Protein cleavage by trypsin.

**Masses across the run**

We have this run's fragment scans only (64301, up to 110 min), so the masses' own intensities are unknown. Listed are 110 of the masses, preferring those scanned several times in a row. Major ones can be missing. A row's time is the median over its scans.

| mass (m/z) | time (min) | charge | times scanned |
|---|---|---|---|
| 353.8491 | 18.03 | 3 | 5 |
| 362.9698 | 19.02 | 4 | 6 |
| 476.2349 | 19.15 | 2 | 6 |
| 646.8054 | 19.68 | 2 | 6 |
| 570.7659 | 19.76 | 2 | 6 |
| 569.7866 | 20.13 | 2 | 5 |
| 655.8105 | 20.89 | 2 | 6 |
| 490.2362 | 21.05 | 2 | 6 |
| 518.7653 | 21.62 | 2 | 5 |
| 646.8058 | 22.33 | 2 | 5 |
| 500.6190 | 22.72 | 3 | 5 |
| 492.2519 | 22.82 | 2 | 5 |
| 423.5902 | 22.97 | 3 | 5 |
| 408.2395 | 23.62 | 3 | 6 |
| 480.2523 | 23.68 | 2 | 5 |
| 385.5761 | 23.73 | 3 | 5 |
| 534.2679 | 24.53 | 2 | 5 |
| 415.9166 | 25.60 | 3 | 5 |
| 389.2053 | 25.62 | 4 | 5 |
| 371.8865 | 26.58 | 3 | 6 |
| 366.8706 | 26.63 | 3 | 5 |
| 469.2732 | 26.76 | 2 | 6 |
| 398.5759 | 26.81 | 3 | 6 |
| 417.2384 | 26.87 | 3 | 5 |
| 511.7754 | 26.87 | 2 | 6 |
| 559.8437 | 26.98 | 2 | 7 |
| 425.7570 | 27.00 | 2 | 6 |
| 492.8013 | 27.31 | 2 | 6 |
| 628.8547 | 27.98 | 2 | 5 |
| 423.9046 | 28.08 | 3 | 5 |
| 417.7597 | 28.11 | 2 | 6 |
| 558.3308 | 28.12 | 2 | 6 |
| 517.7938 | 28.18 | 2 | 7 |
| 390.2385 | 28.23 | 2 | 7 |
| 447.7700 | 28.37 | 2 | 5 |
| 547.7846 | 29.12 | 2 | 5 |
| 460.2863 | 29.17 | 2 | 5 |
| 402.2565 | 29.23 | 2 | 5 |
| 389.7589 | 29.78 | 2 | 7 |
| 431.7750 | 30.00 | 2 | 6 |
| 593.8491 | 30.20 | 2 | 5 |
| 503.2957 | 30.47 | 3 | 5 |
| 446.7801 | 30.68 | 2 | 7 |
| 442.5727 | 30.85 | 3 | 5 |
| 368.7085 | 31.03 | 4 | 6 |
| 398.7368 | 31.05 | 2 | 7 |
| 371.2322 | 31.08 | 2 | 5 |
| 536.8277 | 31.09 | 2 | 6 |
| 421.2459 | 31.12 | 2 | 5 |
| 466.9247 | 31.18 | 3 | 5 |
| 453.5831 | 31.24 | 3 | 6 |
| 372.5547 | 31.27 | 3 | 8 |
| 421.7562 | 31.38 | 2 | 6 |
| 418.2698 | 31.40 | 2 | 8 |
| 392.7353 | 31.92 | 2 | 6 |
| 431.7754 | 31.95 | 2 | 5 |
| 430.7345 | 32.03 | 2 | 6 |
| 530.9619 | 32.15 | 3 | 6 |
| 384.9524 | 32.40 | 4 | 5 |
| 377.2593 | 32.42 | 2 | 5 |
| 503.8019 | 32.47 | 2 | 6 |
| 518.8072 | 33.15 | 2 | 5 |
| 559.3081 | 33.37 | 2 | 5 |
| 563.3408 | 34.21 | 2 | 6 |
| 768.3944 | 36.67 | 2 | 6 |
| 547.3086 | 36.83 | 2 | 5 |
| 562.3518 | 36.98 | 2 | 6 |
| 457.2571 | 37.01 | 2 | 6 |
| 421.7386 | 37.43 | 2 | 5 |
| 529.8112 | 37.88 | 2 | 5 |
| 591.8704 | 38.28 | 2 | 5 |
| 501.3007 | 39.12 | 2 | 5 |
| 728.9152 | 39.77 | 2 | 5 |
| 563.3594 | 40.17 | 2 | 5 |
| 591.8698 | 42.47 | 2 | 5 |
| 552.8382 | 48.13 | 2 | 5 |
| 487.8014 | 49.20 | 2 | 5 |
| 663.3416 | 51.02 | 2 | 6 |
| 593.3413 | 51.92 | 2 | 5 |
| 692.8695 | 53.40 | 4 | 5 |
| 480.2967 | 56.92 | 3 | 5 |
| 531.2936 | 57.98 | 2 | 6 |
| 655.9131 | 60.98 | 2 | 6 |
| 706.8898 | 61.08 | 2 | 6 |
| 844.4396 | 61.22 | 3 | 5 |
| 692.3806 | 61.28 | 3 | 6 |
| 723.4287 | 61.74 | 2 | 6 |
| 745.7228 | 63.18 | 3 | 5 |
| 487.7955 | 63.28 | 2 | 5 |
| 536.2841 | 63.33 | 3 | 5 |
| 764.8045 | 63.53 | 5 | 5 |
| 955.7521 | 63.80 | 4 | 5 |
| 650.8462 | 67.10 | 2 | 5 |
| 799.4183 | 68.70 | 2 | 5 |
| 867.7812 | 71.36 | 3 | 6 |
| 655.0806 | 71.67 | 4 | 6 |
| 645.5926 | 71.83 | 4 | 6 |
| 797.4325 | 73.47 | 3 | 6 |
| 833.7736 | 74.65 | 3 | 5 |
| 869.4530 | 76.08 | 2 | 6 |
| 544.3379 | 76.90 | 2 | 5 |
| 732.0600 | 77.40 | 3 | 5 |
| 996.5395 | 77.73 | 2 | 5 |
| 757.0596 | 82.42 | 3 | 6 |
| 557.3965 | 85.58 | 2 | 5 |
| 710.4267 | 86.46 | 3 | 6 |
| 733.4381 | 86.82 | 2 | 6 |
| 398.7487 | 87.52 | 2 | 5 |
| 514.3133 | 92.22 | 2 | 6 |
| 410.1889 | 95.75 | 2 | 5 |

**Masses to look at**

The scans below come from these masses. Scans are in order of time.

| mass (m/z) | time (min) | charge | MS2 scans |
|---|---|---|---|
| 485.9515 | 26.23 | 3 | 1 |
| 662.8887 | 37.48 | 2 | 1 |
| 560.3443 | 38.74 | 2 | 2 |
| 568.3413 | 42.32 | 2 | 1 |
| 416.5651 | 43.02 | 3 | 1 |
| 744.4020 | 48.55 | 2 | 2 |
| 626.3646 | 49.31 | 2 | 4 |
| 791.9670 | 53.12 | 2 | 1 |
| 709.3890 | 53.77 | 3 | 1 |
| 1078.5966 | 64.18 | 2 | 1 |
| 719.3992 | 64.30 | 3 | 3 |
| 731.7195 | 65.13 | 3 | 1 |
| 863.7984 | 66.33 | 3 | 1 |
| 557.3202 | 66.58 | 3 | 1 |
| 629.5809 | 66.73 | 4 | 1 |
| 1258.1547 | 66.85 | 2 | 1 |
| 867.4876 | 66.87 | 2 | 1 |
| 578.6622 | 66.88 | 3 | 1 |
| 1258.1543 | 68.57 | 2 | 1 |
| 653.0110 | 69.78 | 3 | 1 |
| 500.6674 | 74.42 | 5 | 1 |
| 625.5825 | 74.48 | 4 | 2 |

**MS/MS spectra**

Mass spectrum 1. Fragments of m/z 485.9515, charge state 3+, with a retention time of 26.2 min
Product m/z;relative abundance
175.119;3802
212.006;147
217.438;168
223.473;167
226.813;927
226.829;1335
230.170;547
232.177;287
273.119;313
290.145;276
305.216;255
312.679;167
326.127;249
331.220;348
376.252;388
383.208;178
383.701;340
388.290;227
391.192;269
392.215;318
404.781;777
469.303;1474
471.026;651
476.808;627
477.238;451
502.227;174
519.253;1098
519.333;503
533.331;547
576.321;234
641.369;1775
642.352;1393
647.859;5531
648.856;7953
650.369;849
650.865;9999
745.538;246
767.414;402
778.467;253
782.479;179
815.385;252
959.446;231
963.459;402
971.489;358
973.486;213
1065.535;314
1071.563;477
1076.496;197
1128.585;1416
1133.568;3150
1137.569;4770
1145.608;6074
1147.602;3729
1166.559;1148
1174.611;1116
Explained peaks: 175.119 is y1 | 290.145 is y2 | 391.192 is y3 | 519.253 is y4 | 376.252 is b1 | 404.781 is b2^2 | 469.303 is b3^2 | 533.331 is b4^2 | 641.369 is b6^2 | 273.119 is y2-NH3 | 502.227 is y4-NH3 | 305.216 is tag ion
Peptide candidates:
#1 [TMTpro]-AK[TMTpro]EQTDR [0.99]

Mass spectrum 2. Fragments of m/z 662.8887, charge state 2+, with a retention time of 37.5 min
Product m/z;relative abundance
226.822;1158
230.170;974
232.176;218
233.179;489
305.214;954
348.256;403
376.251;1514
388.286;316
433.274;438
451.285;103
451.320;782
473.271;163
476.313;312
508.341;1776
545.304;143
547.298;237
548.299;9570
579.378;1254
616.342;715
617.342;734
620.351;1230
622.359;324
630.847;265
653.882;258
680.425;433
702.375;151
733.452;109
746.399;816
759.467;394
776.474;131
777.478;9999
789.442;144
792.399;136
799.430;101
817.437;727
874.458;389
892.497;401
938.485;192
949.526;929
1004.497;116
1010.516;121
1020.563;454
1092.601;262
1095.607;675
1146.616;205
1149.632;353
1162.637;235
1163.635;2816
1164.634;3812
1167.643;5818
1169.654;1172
Explained peaks: 451.320 is y1 | 508.341 is y2 | 579.378 is y3 | 680.425 is y4 | 777.478 is y5 | 892.497 is y6 | 949.526 is y7 | 376.251 is b1 | 433.274 is b2 | 548.299 is b3 | 746.399 is b5 | 817.437 is b6 | 874.458 is b7 | 759.467 is y5-H2O | 799.430 is b6-H2O | 348.256 is a1 | 789.442 is a6 | 653.882 is precursor-H2O^2 | 305.214 is tag ion
Peptide candidates:
#1 [TMTpro]-AGDPTAGK[TMTpro] [0.99]

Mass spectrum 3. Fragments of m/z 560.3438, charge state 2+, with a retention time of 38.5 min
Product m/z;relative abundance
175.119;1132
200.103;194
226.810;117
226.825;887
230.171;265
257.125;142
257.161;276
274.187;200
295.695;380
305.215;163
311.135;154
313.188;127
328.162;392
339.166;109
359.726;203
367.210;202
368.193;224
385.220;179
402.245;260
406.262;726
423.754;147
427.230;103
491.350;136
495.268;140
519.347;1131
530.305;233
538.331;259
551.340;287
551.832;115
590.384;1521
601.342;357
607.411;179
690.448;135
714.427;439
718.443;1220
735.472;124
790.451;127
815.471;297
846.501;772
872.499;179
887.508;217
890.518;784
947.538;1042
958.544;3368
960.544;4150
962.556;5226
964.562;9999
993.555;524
Explained peaks: 175.119 is y1 | 274.187 is y2 | 402.245 is y3 | 530.305 is y4 | 601.342 is y5 | 714.427 is y6 | 406.262 is b1 | 519.347 is b2 | 590.384 is b3 | 718.443 is b4 | 846.501 is b5 | 257.161 is y2-NH3 | 385.220 is y3-NH3 | 491.350 is a2 | 690.448 is a4 | 551.340 is precursor-H2O^2 | 551.832 is precursor-NH3^2 | 313.188 is internal IAQ | 328.162 is internal AQQ | 427.230 is internal AQQV | 305.215 is tag ion
Peptide candidates:
#1 [TMTpro]-TIAQQVR [0.99]

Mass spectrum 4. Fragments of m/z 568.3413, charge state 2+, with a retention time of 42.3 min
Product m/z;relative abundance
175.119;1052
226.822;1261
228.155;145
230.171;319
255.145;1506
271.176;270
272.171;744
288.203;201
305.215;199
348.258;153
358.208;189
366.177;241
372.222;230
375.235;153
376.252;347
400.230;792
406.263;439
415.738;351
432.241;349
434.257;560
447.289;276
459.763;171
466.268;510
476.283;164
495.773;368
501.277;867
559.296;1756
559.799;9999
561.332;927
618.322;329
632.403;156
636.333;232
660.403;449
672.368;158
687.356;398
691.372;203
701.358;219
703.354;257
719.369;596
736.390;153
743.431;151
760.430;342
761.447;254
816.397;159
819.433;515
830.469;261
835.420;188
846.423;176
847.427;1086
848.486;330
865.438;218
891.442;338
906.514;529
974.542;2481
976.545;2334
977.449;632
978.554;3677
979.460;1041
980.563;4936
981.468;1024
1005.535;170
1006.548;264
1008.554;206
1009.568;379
Explained peaks: 175.119 is y1 | 288.203 is y2 | 375.235 is y3 | 476.283 is y4 | 760.430 is y7 | 376.252 is b1 | 447.289 is b2 | 561.332 is b3 | 660.403 is b4 | 761.447 is b5 | 848.486 is b6 | 271.176 is y2-NH3 | 358.208 is y3-NH3 | 672.368 is y6-NH3 | 743.431 is b5-H2O | 830.469 is b6-H2O | 348.258 is a1 | 632.403 is a4 | 305.215 is tag ion
Peptide candidates:
#1 [TMTpro]-AANVTSIR [0.90]

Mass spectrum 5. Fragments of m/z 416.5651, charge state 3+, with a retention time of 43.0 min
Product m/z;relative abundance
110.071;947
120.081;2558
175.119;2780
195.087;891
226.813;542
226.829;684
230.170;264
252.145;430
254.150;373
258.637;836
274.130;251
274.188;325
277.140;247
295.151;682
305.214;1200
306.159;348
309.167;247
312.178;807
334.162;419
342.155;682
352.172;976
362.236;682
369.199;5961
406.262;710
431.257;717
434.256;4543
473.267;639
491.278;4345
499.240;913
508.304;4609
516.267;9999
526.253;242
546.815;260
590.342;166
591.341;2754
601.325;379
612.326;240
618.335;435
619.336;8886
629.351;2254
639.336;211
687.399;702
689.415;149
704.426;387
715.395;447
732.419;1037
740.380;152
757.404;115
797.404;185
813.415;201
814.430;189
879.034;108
Explained peaks: 175.119 is y1 | 312.178 is y2 | 369.199 is y3 | 516.267 is y4 | 258.637 is y4^2 | 629.351 is y5 | 757.404 is y6 | 814.430 is y7 | 434.256 is b1 | 491.278 is b2 | 619.336 is b3 | 732.419 is b4 | 295.151 is y2-NH3 | 352.172 is y3-NH3 | 499.240 is y4-NH3 | 612.326 is y5-NH3 | 740.380 is y6-NH3 | 797.404 is y7-NH3 | 473.267 is b2-H2O | 601.325 is b3-H2O | 715.395 is b4-NH3 | 406.262 is a1 | 591.341 is a3 | 704.426 is a4 | 195.087 is internal GH | 342.155 is internal FGH | 110.071 is imm H | 120.081 is imm F | 305.214 is tag ion
Peptide candidates:
#1 [TMTpro]-EGQIFGHR [0.99]

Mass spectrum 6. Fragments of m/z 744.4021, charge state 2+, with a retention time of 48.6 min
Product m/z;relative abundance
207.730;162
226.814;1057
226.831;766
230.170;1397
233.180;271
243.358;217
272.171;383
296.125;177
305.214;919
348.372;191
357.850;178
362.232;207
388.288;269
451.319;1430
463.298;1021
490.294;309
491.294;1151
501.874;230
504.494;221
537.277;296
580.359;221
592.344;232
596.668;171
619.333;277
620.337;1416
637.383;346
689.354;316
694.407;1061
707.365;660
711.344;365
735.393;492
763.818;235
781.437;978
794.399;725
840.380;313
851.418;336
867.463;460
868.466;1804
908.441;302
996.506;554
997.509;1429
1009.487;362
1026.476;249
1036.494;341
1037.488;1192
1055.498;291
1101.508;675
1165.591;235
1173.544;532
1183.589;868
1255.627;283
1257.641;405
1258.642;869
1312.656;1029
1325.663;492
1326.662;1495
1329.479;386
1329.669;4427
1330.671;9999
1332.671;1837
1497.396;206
Explained peaks: 451.319 is y1 | 580.359 is y2 | 637.383 is y3 | 694.407 is y4 | 781.437 is y5 | 868.466 is y6 | 997.509 is y7 | 491.294 is b1 | 620.337 is b2 | 707.365 is b3 | 794.399 is b4 | 851.418 is b5 | 908.441 is b6 | 1037.488 is b7 | 689.354 is b3-H2O | 463.298 is a1 | 592.344 is a2 | 1009.487 is a7 | 735.393 is precursor-H2O^2 | 305.214 is tag ion
Peptide candidates:
#1 [TMTpro]-WQ[Deamidated]SSGGEK[TMTpro] [0.99]

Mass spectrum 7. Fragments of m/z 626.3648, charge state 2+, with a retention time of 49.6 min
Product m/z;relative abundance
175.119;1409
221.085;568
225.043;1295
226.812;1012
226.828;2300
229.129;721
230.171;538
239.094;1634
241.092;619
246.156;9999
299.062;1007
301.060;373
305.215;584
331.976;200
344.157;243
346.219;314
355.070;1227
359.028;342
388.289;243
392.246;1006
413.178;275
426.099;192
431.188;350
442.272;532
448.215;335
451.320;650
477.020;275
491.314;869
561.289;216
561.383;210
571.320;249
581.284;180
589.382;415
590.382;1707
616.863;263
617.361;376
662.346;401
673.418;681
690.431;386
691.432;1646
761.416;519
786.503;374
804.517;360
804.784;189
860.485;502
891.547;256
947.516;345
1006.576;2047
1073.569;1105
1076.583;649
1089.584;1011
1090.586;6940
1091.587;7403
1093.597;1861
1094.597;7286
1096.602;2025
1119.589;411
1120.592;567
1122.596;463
Explained peaks: 175.119 is y1 | 246.156 is y2 | 448.215 is y4 | 662.346 is y6 | 761.416 is y7 | 860.485 is y8 | 392.246 is b1 | 491.314 is b2 | 590.382 is b3 | 691.432 is b4 | 804.517 is b5 | 891.547 is b6 | 1006.576 is b7 | 229.129 is y2-NH3 | 344.157 is y3-NH3 | 431.188 is y4-NH3 | 673.418 is b4-H2O | 786.503 is b5-H2O | 617.361 is precursor-H2O^2 | 305.215 is tag ion
Peptide candidates:
#1 [TMTpro]-SVVTISDAR [0.99]

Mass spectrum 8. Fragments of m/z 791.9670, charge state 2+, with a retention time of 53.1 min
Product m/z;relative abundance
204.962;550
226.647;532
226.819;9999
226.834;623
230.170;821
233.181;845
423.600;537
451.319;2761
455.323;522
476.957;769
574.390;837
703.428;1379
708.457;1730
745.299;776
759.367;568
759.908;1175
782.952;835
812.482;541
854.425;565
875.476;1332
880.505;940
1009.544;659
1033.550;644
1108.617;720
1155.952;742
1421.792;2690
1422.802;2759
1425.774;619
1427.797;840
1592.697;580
Explained peaks: 451.319 is y1 | 708.457 is y4 | 880.505 is y6 | 1009.544 is y7 | 1108.617 is y8 | 574.390 is b3 | 703.428 is b4 | 875.476 is b6 | 1033.550 is b8 | 782.952 is precursor-H2O^2
Peptide candidates:
#1 [TMTpro]-GIVEGDGTVK[TMTpro] [0.99]

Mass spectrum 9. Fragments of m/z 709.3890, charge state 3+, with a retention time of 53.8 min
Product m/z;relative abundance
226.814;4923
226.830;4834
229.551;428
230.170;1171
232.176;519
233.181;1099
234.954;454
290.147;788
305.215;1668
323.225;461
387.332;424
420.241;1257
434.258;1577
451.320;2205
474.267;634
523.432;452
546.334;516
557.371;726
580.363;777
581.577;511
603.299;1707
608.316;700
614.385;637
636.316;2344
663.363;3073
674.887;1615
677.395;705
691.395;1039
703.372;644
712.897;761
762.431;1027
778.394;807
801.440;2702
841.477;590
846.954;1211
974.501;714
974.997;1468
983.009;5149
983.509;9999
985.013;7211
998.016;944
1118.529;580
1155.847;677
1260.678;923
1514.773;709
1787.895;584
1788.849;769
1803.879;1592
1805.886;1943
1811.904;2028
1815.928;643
Explained peaks: 603.299 is y5 | 801.440 is y7 | 674.887 is y9^2 | 846.954 is y13^2 | 434.258 is b1 | 663.363 is b4 | 778.394 is b5 | 712.897 is b8^2 | 762.431 is b9^2 | 305.215 is tag ion
Peptide candidates:
#1 [TMTpro]-ESAADK[TMTpro]DVVWNGAR [0.90]

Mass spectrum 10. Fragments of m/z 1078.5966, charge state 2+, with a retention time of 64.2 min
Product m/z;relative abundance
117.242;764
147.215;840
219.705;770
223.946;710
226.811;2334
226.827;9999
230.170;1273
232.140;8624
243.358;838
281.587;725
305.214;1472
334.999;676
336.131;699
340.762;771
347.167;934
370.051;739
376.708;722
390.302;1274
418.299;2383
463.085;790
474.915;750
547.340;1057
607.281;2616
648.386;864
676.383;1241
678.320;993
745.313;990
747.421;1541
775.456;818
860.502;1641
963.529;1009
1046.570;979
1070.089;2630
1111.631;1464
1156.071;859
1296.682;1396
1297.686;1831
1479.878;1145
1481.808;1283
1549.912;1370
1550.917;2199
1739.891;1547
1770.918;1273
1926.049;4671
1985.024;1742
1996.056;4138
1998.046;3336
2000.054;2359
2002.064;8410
Explained peaks: 232.140 is y2 | 347.167 is y3 | 607.281 is y5 | 678.320 is y6 | 1296.682 is y9 | 418.299 is b1 | 547.340 is b2 | 676.383 is b3 | 747.421 is b4 | 860.502 is b5 | 1046.570 is b7 | 1549.912 is b9 | 775.456 is b9^2 | 390.302 is a1 | 648.386 is a3 | 1070.089 is precursor-NH3^2 | 305.214 is tag ion | 1297.686 is y9 iso1 | 1550.917 is b9 iso1
Peptide candidates:
#1 [TMTpro]-IEEALGEK[TMTpro]APYN[Deamidated]GR [0.99]

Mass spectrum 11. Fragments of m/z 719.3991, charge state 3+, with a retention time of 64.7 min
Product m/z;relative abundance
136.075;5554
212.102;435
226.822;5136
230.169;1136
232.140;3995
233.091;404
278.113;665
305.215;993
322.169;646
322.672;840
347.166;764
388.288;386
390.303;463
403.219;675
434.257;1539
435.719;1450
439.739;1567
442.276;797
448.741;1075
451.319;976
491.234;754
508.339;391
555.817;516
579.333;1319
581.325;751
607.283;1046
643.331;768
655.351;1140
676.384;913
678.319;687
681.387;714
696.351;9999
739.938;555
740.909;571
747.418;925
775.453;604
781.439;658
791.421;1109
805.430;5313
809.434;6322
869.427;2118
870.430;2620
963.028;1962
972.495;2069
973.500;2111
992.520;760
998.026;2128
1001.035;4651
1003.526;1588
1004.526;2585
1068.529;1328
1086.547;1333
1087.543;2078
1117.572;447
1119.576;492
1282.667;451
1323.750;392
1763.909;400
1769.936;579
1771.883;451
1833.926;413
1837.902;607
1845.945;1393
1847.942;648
Same neutral mass as scan 10, in a different charge state and at about the same time. Shared peaks include scan 10's b3, b4, b9^2, y2, y3, y5 and y6.
Explained peaks: 232.140 is y2 | 347.166 is y3 | 607.283 is y5 | 678.319 is y6 | 555.817 is y7^2 | 740.909 is y11^2 | 805.430 is y12^2 | 676.384 is b3 | 747.418 is b4 | 739.938 is b8^2 | 775.453 is b9^2 | 963.028 is b12^2 | 390.303 is a1 | 136.075 is imm Y | 305.215 is tag ion
Peptide candidates:
#1 [TMTpro]-IEEALGEK[TMTpro]APYN[Deamidated]GR [0.95]

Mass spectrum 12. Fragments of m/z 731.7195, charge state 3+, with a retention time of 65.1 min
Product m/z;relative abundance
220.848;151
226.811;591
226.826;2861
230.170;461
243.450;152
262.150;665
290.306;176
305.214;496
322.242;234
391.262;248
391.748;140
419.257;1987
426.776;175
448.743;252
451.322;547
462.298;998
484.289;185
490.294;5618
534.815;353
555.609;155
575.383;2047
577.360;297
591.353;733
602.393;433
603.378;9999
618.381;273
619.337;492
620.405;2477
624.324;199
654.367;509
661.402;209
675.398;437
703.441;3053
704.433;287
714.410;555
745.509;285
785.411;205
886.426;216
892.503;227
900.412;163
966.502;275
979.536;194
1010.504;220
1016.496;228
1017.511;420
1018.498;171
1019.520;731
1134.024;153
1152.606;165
Explained peaks: 262.150 is y2 | 654.367 is y9^2 | 785.411 is y11^2 | 624.324 is b3 | 886.426 is b5 | 966.502 is b12^2 | 305.214 is tag ion
Peptide candidates:
#1 [TMTpro]-GFDFDGQEALK[TMTpro]DSR [0.60]

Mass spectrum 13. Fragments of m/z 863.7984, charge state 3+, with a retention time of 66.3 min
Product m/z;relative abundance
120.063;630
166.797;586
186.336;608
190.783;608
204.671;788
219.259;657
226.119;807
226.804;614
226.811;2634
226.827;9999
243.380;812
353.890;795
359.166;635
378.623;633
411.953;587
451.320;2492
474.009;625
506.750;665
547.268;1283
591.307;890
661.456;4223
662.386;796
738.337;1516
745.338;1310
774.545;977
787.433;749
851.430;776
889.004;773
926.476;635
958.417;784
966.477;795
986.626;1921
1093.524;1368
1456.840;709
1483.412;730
Explained peaks: 451.320 is y1 | 661.456 is y3 | 774.545 is y4 | 986.626 is y6 | 591.307 is b3 | 738.337 is b4 | 851.430 is b5 | 1093.524 is b7
Peptide candidates:
#1 [TMTpro]-NGDM[Oxidation]LNQPSTPQPDIPLK[TMTpro] [0.90]

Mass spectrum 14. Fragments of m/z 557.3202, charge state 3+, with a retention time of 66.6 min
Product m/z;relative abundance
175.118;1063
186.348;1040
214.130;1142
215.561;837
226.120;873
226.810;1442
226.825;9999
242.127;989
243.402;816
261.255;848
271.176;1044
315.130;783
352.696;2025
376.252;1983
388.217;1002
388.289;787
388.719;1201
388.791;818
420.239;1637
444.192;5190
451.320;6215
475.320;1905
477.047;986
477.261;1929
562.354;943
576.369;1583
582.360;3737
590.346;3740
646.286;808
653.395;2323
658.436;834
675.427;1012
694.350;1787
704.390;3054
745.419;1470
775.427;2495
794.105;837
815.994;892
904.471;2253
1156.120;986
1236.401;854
Explained peaks: 451.320 is y1 | 582.360 is y2 | 653.395 is y3 | 420.239 is b1 | 477.261 is b2 | 590.346 is b3 | 704.390 is b4 | 775.427 is b5 | 904.471 is b6 | 562.354 is a3 | 315.130 is internal NAE
Peptide candidates:
#1 [TMTpro]-N[Deamidated]GINAELAMK[TMTpro] [0.99]

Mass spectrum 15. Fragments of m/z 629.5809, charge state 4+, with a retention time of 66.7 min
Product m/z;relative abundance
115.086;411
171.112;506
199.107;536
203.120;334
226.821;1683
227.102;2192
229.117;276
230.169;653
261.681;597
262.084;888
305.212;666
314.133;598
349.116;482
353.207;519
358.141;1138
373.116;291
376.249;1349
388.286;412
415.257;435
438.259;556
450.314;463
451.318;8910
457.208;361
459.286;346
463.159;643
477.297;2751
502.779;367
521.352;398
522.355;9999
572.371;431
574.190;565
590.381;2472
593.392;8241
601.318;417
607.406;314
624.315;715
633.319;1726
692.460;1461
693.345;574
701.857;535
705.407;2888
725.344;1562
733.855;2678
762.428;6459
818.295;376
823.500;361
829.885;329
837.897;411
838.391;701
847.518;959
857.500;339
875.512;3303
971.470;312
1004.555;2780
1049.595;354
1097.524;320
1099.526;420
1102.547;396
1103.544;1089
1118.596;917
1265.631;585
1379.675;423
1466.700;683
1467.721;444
Explained peaks: 451.318 is y1 | 522.355 is y2 | 261.681 is y2^2 | 593.392 is y3 | 692.460 is y4 | 823.500 is y5 | 1049.595 is y7 | 376.249 is b1 | 477.297 is b2 | 590.381 is b3 | 705.407 is b4 | 762.428 is b5 | 875.512 is b6 | 1004.555 is b7 | 1118.596 is b8 | 1265.631 is b9 | 1379.675 is b10 | 1466.700 is b11 | 459.286 is b2-H2O | 572.371 is b3-H2O | 857.500 is b6-H2O | 847.518 is a6 | 171.112 is internal GL | 199.107 is internal PE-CO | 227.102 is internal PE | 229.117 is internal ID | 262.084 is internal NM[Oxidation] | 314.133 is internal SPE | 349.116 is internal M[Oxidation]NS | 358.141 is internal PEM | 457.208 is internal PEMV | 463.159 is internal NM[Oxidation]NS | 305.212 is tag ion
Peptide candidates:
#1 [TMTpro]-ATIDGLENM[Oxidation]NSPEMVAAK[TMTpro] [0.99]

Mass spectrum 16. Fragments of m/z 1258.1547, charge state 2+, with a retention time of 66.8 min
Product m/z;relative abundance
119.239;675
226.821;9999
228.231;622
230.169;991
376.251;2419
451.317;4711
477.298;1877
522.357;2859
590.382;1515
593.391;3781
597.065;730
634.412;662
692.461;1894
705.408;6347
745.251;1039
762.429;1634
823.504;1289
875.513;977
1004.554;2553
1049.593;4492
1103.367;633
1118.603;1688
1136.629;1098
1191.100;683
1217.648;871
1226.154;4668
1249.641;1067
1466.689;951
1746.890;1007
The same neutral mass as scan 15, at another charge and at about the same time. The peaks in common include scan 15's b7, b8, y1, y2, y3, y4, y5 and y7.
Explained peaks: 451.317 is y1 | 522.357 is y2 | 593.391 is y3 | 692.461 is y4 | 823.504 is y5 | 1049.593 is y7 | 1136.629 is y8 | 376.251 is b1 | 477.298 is b2 | 590.382 is b3 | 705.408 is b4 | 762.429 is b5 | 875.513 is b6 | 1004.554 is b7 | 1118.603 is b8 | 1746.890 is y14-CH4SO | 1226.154 is precursor-CH4SO^2 | 1249.641 is precursor-NH3^2
Peptide candidates:
#1 [TMTpro]-ATIDGLENM[Oxidation]NSPEMVAAK[TMTpro] [0.99]

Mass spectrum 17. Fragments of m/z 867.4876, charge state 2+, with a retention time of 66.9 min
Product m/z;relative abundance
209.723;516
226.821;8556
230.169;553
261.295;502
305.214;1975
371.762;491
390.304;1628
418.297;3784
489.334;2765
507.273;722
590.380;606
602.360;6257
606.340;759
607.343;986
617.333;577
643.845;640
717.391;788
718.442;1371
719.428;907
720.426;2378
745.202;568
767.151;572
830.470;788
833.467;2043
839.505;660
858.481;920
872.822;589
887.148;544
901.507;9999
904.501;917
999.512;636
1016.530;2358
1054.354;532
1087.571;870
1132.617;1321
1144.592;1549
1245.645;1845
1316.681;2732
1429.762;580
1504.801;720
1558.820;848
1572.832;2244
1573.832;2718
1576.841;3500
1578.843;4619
Explained peaks: 602.360 is y6 | 717.391 is y7 | 830.470 is y8 | 901.507 is y9 | 1016.530 is y10 | 1087.571 is y11 | 1144.592 is y12 | 1245.645 is y13 | 1316.681 is y14 | 418.297 is b1 | 489.334 is b2 | 590.380 is b3 | 718.442 is b5 | 833.467 is b6 | 904.501 is b7 | 1132.617 is b9 | 999.512 is y10-NH3 | 390.304 is a1 | 858.481 is precursor-H2O^2 | 305.214 is tag ion
Peptide candidates:
#1 [TMTpro]-LATGAN[Deamidated]ALDTAAAIR [0.99]

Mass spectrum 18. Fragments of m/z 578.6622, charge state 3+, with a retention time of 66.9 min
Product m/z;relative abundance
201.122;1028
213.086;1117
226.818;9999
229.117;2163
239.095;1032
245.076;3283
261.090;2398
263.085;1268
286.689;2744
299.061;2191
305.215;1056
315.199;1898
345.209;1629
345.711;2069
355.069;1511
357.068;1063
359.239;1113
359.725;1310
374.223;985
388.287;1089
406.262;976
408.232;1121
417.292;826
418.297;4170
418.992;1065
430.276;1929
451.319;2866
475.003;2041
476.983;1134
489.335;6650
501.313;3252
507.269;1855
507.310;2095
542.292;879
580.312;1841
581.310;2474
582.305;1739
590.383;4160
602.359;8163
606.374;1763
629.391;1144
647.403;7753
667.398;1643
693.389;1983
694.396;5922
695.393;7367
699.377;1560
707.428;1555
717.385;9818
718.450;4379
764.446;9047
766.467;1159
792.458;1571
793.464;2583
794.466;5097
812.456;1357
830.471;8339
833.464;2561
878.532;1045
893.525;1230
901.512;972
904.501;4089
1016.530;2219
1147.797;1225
The same neutral mass as scan 17, at another charge and at about the same time. The peaks in common include that scan's b3, b6, b7, y6, y7, y8, y9 and y10.
Explained peaks: 359.239 is y3 | 430.276 is y4 | 501.313 is y5 | 602.359 is y6 | 717.385 is y7 | 830.471 is y8 | 901.512 is y9 | 1016.530 is y10 | 418.297 is b1 | 489.335 is b2 | 590.383 is b3 | 647.403 is b4 | 833.464 is b6 | 904.501 is b7 | 699.377 is y7-H2O | 812.456 is y8-H2O | 629.391 is b4-H2O | 201.122 is internal LD-CO | 229.117 is internal LD | 305.215 is tag ion
Peptide candidates:
#1 [TMTpro]-LATGAN[Deamidated]ALDTAAAIR [0.99]

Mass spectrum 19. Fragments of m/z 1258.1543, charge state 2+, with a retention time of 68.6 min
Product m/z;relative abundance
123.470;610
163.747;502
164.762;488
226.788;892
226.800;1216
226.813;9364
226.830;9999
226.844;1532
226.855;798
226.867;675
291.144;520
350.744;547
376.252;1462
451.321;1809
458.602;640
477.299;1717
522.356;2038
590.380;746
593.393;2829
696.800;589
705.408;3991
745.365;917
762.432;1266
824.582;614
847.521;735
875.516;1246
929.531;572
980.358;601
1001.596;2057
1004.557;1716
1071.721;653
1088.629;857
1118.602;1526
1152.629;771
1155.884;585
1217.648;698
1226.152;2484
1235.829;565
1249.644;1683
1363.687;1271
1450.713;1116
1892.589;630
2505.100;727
Same neutral mass as scan 15, in a different charge state, but 2 min later. A modification may sit on another residue here, which would move the fragments between the two sites. Shared peaks include that scan's b4, b5, b6, b7, b8, y1, y2 and y3.
Explained peaks: 451.321 is y1 | 522.356 is y2 | 593.393 is y3 | 1152.629 is y8 | 376.252 is b1 | 477.299 is b2 | 590.380 is b3 | 705.408 is b4 | 762.432 is b5 | 875.516 is b6 | 1004.557 is b7 | 1118.602 is b8 | 1249.644 is b9 | 1363.687 is b10 | 1450.713 is b11 | 1001.596 is y7-CH4SO | 1088.629 is y8-CH4SO | 847.521 is a6 | 1226.152 is precursor-CH4SO^2
Peptide candidates:
#1 [TMTpro]-ATIDGLENMNSPEM[Oxidation]VAAK[TMTpro] [0.99]

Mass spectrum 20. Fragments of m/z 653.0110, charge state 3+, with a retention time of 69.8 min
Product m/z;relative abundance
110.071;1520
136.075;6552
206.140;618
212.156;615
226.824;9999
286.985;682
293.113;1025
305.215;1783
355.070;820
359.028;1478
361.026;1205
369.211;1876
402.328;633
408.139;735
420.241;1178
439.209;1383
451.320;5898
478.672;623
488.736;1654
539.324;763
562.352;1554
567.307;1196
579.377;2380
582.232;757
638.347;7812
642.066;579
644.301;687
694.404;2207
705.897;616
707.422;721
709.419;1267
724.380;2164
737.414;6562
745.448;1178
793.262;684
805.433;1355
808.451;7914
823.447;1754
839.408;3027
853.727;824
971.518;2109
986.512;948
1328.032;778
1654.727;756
Explained peaks: 451.320 is y1 | 579.377 is y2 | 694.404 is y3 | 823.447 is y4 | 986.512 is y5 | 420.241 is b1 | 567.307 is b2 | 638.347 is b3 | 737.414 is b4 | 808.451 is b5 | 971.518 is b6 | 562.352 is y2-NH3 | 805.433 is y4-H2O | 709.419 is a4 | 293.113 is internal YE | 408.139 is internal YED | 136.075 is imm Y | 305.215 is tag ion
Peptide candidates:
#1 [TMTpro]-DFAVAYYEDQK[TMTpro] [0.99]

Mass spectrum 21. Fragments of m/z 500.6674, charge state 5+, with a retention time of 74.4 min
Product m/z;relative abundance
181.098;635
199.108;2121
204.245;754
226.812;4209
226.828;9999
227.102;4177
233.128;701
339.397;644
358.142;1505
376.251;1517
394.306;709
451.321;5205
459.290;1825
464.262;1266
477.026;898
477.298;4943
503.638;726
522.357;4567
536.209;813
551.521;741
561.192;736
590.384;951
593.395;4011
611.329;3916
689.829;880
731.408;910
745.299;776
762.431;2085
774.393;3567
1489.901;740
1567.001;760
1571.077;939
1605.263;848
Compared with scan 19, this peptide measures about 15.99 Da lighter. Shared peaks include scan 19's b1, b2, b3, b5, y1, y2 and y3.
Explained peaks: 451.321 is y1 | 522.357 is y2 | 593.395 is y3 | 376.251 is b1 | 477.298 is b2 | 590.384 is b3 | 762.431 is b5 | 459.290 is b2-H2O | 358.142 is internal PEM
Peptide candidates:
#1 [TMTpro]-ATIDGLENMNSPEMVAAK[TMTpro] [0.90]

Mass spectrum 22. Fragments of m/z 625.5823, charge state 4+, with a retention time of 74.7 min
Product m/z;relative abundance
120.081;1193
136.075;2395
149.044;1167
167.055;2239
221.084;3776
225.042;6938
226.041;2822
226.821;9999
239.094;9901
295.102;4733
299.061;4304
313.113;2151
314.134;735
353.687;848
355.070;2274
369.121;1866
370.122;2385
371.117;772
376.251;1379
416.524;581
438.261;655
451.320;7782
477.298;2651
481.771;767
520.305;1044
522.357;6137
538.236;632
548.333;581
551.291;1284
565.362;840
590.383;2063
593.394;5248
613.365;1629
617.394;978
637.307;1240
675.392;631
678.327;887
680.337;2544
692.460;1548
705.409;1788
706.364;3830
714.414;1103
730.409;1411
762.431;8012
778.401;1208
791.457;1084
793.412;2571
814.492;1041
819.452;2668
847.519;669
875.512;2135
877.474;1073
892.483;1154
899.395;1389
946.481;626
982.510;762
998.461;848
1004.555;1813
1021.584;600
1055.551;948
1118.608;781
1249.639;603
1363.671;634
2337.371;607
The same neutral mass as scan 21, in a different charge state and at about the same time. Shared peaks include that scan's b1, b2, b3, b5, y1, y2 and y3.
Explained peaks: 451.320 is y1 | 522.357 is y2 | 593.394 is y3 | 692.460 is y4 | 376.251 is b1 | 477.298 is b2 | 590.383 is b3 | 705.409 is b4 | 762.431 is b5 | 875.512 is b6 | 1004.555 is b7 | 1118.608 is b8 | 1249.639 is b9 | 1363.671 is b10 | 847.519 is a6 | 314.134 is internal SPE
Peptide candidates:
#1 [TMTpro]-ATIDGLENMNSPEMVAAK[TMTpro] [0.99]

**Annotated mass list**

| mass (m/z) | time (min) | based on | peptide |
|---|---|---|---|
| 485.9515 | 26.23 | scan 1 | [TMTpro]-AK[TMTpro]EQTDR |
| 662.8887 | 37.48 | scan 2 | [TMTpro]-AGDPTAGK[TMTpro] |
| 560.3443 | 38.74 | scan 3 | [TMTpro]-TIAQQVR |
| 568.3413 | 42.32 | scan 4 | [TMTpro]-AANVTSIR |
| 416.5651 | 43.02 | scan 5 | [TMTpro]-EGQIFGHR |
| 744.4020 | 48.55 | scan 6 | [TMTpro]-WQ[Deamidated]SSGGEK[TMTpro] |
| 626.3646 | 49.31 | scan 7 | [TMTpro]-SVVTISDAR |
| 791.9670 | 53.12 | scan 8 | [TMTpro]-GIVEGDGTVK[TMTpro] |
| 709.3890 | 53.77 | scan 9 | [TMTpro]-ESAADK[TMTpro]DVVWNGAR |
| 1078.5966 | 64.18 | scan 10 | [TMTpro]-IEEALGEK[TMTpro]APYN[Deamidated]GR |
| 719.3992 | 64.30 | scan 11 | [TMTpro]-IEEALGEK[TMTpro]APYN[Deamidated]GR |
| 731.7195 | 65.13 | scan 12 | [TMTpro]-GFDFDGQEALK[TMTpro]DSR (uncertain) |
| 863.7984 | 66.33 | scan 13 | [TMTpro]-NGDM[Oxidation]LNQPSTPQPDIPLK[TMTpro] |
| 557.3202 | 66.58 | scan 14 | [TMTpro]-N[Deamidated]GINAELAMK[TMTpro] |
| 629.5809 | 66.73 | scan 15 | [TMTpro]-ATIDGLENM[Oxidation]NSPEMVAAK[TMTpro] |
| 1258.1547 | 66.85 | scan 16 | [TMTpro]-ATIDGLENM[Oxidation]NSPEMVAAK[TMTpro] |
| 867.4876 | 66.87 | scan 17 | [TMTpro]-LATGAN[Deamidated]ALDTAAAIR |
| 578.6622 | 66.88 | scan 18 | [TMTpro]-LATGAN[Deamidated]ALDTAAAIR |
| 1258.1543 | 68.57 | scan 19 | [TMTpro]-ATIDGLENMNSPEM[Oxidation]VAAK[TMTpro] |
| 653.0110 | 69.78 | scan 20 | [TMTpro]-DFAVAYYEDQK[TMTpro] |
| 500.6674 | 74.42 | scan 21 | [TMTpro]-ATIDGLENMNSPEMVAAK[TMTpro] |
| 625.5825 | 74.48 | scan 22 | [TMTpro]-ATIDGLENMNSPEMVAAK[TMTpro] |